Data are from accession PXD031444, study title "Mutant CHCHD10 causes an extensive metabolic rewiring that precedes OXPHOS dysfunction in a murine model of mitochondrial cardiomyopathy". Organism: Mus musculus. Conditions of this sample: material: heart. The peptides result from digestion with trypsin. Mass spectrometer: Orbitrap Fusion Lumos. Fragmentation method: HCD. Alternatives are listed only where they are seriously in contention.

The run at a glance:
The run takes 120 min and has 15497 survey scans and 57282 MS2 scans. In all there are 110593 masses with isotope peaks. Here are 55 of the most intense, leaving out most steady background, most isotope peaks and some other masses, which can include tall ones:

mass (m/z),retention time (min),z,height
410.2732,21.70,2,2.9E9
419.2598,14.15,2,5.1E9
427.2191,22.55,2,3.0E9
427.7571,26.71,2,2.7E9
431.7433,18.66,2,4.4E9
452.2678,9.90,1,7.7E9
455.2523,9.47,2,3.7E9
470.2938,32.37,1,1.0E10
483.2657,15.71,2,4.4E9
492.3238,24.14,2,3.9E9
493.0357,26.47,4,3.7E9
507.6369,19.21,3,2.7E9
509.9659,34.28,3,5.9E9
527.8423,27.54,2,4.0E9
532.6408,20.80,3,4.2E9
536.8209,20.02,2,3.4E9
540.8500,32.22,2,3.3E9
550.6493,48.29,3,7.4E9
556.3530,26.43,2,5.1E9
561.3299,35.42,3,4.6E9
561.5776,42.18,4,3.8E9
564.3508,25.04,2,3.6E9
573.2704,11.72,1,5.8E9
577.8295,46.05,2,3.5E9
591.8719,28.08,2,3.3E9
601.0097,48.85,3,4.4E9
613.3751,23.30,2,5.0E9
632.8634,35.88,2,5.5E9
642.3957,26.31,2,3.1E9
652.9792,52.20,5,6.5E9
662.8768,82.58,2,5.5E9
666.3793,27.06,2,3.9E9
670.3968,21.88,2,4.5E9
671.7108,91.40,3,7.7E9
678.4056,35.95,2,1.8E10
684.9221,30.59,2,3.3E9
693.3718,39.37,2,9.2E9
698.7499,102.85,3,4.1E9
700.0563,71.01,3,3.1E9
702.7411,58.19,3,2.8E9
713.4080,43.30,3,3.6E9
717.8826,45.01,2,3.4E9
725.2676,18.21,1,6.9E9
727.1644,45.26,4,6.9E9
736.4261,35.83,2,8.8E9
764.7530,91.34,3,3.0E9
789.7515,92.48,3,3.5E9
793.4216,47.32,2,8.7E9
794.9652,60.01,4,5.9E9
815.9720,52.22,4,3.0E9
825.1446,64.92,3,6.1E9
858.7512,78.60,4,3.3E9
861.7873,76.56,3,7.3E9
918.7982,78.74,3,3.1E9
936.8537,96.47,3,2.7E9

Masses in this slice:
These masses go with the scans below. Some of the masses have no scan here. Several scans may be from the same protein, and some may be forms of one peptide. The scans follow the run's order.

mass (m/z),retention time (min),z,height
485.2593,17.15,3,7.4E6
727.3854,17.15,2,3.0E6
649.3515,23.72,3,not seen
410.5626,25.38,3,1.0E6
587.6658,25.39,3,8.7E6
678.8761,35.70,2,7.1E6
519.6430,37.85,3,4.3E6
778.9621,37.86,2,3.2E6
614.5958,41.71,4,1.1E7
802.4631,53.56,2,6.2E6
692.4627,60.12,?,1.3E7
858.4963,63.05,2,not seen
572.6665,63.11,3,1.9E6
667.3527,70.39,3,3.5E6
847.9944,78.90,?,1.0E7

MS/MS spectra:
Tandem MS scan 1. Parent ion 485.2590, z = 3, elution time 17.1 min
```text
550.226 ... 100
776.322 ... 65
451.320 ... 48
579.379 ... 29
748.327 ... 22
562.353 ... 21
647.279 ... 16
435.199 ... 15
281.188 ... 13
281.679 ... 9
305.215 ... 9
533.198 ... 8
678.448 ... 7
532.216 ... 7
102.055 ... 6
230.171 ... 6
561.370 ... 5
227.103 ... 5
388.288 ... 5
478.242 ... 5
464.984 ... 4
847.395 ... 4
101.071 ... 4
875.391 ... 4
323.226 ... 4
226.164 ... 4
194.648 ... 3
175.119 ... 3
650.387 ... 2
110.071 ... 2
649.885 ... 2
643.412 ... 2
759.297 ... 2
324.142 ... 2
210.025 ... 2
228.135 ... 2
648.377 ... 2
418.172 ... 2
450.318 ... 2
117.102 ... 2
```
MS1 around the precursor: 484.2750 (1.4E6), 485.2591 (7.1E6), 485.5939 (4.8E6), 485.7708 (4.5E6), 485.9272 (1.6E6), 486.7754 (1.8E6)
Top hit: RYDDPEVQK(tmtpro)
Match confidence: 99%
Fragment ions: 101.071 imm. Q | 102.055 imm. E | 226.164 y1^2+ | 227.103 internal PE | 228.135 internal VQ | 281.679 y2-17^2+ | 305.215 cleaved tag | 324.142 b5^2+ | 418.172 b3-17 | 435.199 b3 | 451.320 y1 | 532.216 b4-18 | 533.198 b4-17 | 550.226 b4 | 561.370 y2-18 | 562.353 y2-17 | 579.379 y2 | 647.279 b5 | 678.448 y3 | 748.327 a6 | 759.297 b6-17 | 776.322 b6 | 847.395 a7 | 875.391 b7

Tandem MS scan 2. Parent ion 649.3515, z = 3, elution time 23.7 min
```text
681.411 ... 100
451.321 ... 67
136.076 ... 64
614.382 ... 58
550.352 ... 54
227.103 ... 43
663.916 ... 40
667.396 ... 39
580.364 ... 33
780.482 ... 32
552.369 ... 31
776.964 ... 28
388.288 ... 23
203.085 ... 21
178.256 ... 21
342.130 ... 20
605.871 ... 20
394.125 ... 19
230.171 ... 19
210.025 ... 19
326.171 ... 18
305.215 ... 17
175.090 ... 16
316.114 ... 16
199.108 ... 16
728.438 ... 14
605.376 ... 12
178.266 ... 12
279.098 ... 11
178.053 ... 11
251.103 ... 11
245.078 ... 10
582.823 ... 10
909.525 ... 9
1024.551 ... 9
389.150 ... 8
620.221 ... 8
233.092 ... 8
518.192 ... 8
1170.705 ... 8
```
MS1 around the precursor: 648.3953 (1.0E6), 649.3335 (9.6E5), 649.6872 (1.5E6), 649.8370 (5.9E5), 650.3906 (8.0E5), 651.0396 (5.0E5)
Top hit: YDDPEVQK(tmtpro)DTK(tmtpro)
Match confidence: 99%
Fragment ions: 136.076 imm. Y | 199.108 internal PE-28 | 227.103 internal PE | 251.103 a2 | 279.098 b2 | 305.215 cleaved tag | 326.171 internal PEV | 342.130 internal DPE | 394.125 b3 | 451.321 y1 | 550.352 y4^2+ | 552.369 y2 | 605.376 y5-18^2+ | 605.871 y5-17^2+ | 614.382 y5^2+ | 620.221 b5 | 663.916 y6^2+ | 667.396 y3 | 728.438 y7^2+ | 776.964 y8^2+

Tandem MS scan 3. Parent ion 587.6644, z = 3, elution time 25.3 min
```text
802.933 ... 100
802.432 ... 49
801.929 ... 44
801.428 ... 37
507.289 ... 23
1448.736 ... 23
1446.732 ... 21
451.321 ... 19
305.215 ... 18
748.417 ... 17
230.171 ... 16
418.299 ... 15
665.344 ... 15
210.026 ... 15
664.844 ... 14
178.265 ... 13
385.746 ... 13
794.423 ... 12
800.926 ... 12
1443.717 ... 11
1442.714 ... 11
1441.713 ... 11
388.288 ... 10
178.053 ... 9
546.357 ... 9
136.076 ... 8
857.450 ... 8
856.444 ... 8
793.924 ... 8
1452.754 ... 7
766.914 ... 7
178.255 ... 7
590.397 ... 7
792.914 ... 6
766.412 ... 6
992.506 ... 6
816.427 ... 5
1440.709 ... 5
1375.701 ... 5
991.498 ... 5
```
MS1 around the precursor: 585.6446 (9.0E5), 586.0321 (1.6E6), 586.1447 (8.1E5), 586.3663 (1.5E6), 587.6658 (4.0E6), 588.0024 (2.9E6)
Top hit: (tmtpro)-LQSDNEYRK(tmtpro)
Match confidence: 99%
Fragment ions: 136.076 imm. Y | 305.215 cleaved tag | 385.746 y3^2+ | 418.299 b1 | 451.321 y1 | 507.289 y5^2+ | 546.357 b2 | 590.397 y2-17 | 748.417 b4 | 991.498 b6 | 992.506 b6 M+1

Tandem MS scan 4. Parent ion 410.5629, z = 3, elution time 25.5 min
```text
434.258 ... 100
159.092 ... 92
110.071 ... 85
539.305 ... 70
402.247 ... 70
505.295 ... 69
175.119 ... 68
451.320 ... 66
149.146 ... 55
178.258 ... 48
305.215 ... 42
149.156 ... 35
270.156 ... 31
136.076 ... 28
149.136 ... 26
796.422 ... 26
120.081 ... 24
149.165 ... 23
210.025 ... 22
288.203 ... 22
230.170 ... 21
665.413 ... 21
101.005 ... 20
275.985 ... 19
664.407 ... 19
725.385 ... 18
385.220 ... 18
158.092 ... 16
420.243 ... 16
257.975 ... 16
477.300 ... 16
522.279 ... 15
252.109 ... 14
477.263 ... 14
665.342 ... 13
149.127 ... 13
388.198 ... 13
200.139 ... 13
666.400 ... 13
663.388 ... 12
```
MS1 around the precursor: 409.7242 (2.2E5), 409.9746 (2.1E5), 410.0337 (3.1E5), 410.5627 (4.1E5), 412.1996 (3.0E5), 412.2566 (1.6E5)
Top hit: (tmtpro)-EAWHNLR
Match confidence: 99%
Fragment ions: 110.071 imm. H | 158.092 y1-17 | 159.092 imm. W | 175.119 y1 | 252.109 internal HN | 270.156 y4^2+ | 288.203 y2 | 305.215 cleaved tag | 385.220 y3-17 | 402.247 y3 | 434.258 b1 | 477.300 a2 | 505.295 b2 | 522.279 y4-17 | 539.305 y4 | 725.385 y5 | 796.422 y6

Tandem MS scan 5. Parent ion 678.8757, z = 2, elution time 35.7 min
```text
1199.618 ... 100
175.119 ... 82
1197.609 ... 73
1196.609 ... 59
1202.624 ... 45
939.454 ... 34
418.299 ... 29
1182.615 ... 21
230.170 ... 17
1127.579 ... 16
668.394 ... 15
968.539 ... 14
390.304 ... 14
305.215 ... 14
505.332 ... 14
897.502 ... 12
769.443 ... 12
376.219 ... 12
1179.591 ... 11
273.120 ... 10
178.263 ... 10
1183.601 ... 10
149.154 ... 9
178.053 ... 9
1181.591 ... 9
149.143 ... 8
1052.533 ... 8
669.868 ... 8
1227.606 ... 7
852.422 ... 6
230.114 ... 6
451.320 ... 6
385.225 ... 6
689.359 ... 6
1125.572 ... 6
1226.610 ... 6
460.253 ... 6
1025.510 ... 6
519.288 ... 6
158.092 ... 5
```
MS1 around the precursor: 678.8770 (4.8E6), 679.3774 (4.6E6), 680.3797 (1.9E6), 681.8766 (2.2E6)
Top hit: (tmtpro)-ISYTQAVDR
Match confidence: 99%
Fragment ions: 158.092 y1-17 | 175.119 y1 | 273.120 y2-17 | 305.215 cleaved tag | 390.304 a1 | 418.299 b1 | 460.253 y4 | 505.332 b2 | 668.394 b3 | 669.868 parent-18^2+ | 689.359 y6 | 769.443 b4 | 852.422 y7 | 897.502 b5 | 939.454 y8 | 968.539 b6

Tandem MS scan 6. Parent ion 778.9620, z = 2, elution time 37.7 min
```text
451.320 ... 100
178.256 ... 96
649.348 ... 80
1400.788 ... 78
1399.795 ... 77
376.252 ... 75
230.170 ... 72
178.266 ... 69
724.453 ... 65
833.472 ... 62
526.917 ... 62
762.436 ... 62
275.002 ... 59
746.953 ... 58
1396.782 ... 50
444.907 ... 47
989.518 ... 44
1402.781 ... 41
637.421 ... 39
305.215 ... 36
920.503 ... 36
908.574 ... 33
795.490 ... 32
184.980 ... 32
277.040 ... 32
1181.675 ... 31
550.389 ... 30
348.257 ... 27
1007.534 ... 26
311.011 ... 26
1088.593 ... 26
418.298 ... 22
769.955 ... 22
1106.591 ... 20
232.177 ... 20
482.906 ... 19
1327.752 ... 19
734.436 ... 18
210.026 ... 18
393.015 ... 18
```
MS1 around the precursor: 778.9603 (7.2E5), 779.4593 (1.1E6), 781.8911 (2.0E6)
Top hit: (tmtpro)-ASGELASSVK(tmtpro)
Match confidence: 99%
Fragment ions: 305.215 cleaved tag | 348.257 a1 | 376.252 b1 | 451.320 y1 | 550.389 y2 | 637.421 y3 | 649.348 b4 | 724.453 y4 | 734.436 a5 | 762.436 b5 | 769.955 parent-18^2+ | 795.490 y5 | 833.472 b6 | 908.574 y6 | 920.503 b7 | 989.518 b8-18 | 1007.534 b8 | 1088.593 b9-18 | 1181.675 y9

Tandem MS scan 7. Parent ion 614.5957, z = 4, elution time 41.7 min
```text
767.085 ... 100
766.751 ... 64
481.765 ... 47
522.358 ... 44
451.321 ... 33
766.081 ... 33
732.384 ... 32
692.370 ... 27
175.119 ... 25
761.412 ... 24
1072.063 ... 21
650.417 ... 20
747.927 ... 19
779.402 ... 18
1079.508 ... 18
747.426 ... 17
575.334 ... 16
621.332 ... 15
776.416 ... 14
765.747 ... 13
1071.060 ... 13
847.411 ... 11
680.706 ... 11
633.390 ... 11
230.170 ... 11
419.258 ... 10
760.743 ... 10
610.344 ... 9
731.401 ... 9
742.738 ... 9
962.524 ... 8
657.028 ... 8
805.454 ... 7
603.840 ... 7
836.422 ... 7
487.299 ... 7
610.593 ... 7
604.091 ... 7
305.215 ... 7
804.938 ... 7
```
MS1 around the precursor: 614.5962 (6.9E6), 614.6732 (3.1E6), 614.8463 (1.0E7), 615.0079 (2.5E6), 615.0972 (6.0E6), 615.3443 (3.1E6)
Top hit: (tmtpro)-RETGVDLTK(tmtpro)DNMALQR
Match confidence: 90%
Fragment ions: 175.119 y1 | 305.215 cleaved tag | 481.765 b6^2+ | 487.299 y4 | 575.334 b10^3+ | 610.344 parent-17^4+ | 610.593 parent-17^4+ M+1 | 657.028 b12^3+ | 680.706 b13^3+ | 731.401 b4-17 | 732.384 y6 | 747.426 y10^2+ | 747.927 y10^2+ M+1 | 804.938 y11^2+ | 847.411 y7 | 962.524 b6

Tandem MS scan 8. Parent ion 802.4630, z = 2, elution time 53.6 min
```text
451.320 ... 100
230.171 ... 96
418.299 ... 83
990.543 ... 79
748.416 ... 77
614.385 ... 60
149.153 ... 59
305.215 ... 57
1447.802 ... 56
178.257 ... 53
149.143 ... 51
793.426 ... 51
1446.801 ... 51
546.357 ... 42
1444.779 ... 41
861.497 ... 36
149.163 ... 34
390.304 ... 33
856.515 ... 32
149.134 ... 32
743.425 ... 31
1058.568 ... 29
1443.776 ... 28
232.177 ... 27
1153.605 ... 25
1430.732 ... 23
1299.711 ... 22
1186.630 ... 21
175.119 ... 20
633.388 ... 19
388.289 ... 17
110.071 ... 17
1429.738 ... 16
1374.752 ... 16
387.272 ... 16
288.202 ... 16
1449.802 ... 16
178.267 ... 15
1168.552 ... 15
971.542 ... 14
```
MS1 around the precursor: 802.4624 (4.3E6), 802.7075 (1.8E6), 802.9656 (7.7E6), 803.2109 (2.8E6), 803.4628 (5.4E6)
Top hit: (tmtpro)-LQSDLEYK(tmtpro)
Match confidence: 99%
Fragment ions: 305.215 cleaved tag | 390.304 a1 | 418.299 b1 | 451.320 y1 | 546.357 b2 | 614.385 y2 | 633.388 b3 | 743.425 y3 | 748.416 b4 | 856.515 y4 | 861.497 b5 | 971.542 y5 | 990.543 b6 | 1058.568 y6 | 1153.605 b7 | 1186.630 y7

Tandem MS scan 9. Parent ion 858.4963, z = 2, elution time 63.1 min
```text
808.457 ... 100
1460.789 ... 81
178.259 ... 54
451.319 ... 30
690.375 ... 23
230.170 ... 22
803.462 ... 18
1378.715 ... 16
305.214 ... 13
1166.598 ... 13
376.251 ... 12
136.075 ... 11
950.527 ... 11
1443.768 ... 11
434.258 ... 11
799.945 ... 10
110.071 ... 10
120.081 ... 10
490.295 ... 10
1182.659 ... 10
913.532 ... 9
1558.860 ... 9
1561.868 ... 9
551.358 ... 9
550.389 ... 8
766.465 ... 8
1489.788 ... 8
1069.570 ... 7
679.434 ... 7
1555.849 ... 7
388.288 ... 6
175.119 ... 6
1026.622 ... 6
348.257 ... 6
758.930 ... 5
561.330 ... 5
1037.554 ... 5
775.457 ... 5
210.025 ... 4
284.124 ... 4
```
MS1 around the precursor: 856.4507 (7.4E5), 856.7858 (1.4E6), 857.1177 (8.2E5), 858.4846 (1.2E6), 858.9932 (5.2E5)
Top hit: (tmtpro)-ANAELFSEVK(tmtpro)
Match confidence: 99%
Fragment ions: 120.081 imm. F | 305.214 cleaved tag | 348.257 a1 | 376.251 b1 | 451.319 y1 | 490.295 b2 | 550.389 y2 | 561.330 b3 | 679.434 y3 | 690.375 b4 | 766.465 y4 | 803.462 b5 | 913.532 y5 | 950.527 b6 | 1026.622 y6 | 1037.554 b7 | 1166.598 b8

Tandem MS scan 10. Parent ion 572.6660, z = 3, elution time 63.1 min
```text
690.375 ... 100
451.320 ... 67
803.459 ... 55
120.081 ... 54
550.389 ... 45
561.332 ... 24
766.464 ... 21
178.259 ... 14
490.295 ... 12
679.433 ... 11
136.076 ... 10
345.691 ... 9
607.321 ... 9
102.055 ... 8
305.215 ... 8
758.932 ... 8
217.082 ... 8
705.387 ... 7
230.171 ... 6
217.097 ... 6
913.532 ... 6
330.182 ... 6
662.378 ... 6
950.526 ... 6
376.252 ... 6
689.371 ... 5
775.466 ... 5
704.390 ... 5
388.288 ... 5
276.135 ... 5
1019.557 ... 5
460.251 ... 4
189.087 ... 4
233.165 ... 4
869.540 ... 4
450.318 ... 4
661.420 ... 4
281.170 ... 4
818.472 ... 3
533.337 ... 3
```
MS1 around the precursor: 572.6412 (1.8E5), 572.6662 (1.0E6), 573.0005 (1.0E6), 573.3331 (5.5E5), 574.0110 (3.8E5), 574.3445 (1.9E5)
Same neutral mass as scan 9, in a different charge state and at about the same time. The peaks in common include scan 9's b4, b5, b6, y1, y2, y3, y4 and y5.
Top hit: (tmtpro)-ANAELFSEVK(tmtpro)
Match confidence: 99%
Fragment ions: 102.055 imm. E | 120.081 imm. F | 189.087 internal SE-28 | 217.082 internal SE | 305.215 cleaved tag | 376.252 b1 | 451.320 y1 | 490.295 b2 | 533.337 a3 | 550.389 y2 | 561.332 b3 | 661.420 y3-18 | 662.378 a4 | 679.433 y3 | 690.375 b4 | 766.464 y4 | 775.466 a5 | 803.459 b5 | 913.532 y5 | 950.526 b6 | 1019.557 b7-18

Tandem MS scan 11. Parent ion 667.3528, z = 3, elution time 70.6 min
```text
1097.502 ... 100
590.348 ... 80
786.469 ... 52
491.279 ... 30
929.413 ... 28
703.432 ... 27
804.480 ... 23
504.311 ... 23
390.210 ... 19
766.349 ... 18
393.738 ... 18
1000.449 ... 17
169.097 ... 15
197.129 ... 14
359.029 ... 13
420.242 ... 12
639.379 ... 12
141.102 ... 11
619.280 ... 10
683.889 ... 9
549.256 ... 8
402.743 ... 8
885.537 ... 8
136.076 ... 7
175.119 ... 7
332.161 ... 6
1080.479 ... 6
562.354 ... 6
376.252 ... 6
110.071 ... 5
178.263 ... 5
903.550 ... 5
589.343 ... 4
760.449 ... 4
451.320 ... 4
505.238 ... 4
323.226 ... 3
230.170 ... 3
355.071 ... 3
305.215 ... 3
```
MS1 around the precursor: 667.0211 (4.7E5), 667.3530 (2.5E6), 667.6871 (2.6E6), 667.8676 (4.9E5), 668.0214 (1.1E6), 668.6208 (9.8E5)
Top hit: (tmtpro)-N(deam)AVITVPAYFNDSQR
Match confidence: 99%
Fragment ions: 136.076 imm. Y | 141.102 internal PA-28 | 169.097 internal PA | 175.119 y1 | 197.129 internal VP | 305.215 cleaved tag | 332.161 internal PAY | 390.210 y3 | 420.242 b1 | 491.279 b2 | 505.238 y4 | 549.256 y9^2+ | 562.354 a3 | 590.348 b3 | 619.280 y5 | 703.432 b4 | 766.349 y6 | 786.469 b5-18 | 804.480 b5 | 885.537 b6-18 | 903.550 b6 | 929.413 y7 | 1000.449 y8 | 1080.479 y9-17 | 1097.502 y9

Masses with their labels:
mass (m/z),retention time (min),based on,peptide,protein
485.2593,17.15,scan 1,RYDDPEVQK(tmtpro),Hspa9
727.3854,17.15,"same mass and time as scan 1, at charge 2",RYDDPEVQK(tmtpro),Hspa9
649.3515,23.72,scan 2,YDDPEVQK(tmtpro)DTK(tmtpro),Hspa9
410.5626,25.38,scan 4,(tmtpro)-EAWHNLR,Nrap
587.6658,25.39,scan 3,(tmtpro)-LQSDNEYRK(tmtpro),Nrap
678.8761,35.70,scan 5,(tmtpro)-ISYTQAVDR,Nrap
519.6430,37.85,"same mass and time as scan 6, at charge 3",(tmtpro)-ASGELASSVK(tmtpro),Nrap
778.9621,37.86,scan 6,(tmtpro)-ASGELASSVK(tmtpro),Nrap
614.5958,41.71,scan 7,(tmtpro)-RETGVDLTK(tmtpro)DNMALQR,Hspa9
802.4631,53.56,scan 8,(tmtpro)-LQSDLEYK(tmtpro),Nrap
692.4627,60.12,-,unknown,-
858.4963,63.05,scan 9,(tmtpro)-ANAELFSEVK(tmtpro),Nrap
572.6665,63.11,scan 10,(tmtpro)-ANAELFSEVK(tmtpro),Nrap
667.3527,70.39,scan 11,(tmtpro)-N(deam)AVITVPAYFNDSQR,Hspa9 (or a close relative)
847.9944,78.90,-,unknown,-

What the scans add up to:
- Scans 1, 2, 7 and 11: 4 peptides of Stress-70 protein, mitochondrial (Hspa9, P38647). These scans cover residues 127-138, 188-202 and 292-307 of its 679 residues. 1 of the peptides could also come from a close relative.
- Scans 3, 4, 5, 6, 8, 9 and 10: 6 peptides of Nebulin-related-anchoring protein (Nrap, Q80XB4). These scans cover residues 534-543, 570-579, 851-858, 981-989, 1271-1277 and 1580-1588 of its 1728 residues.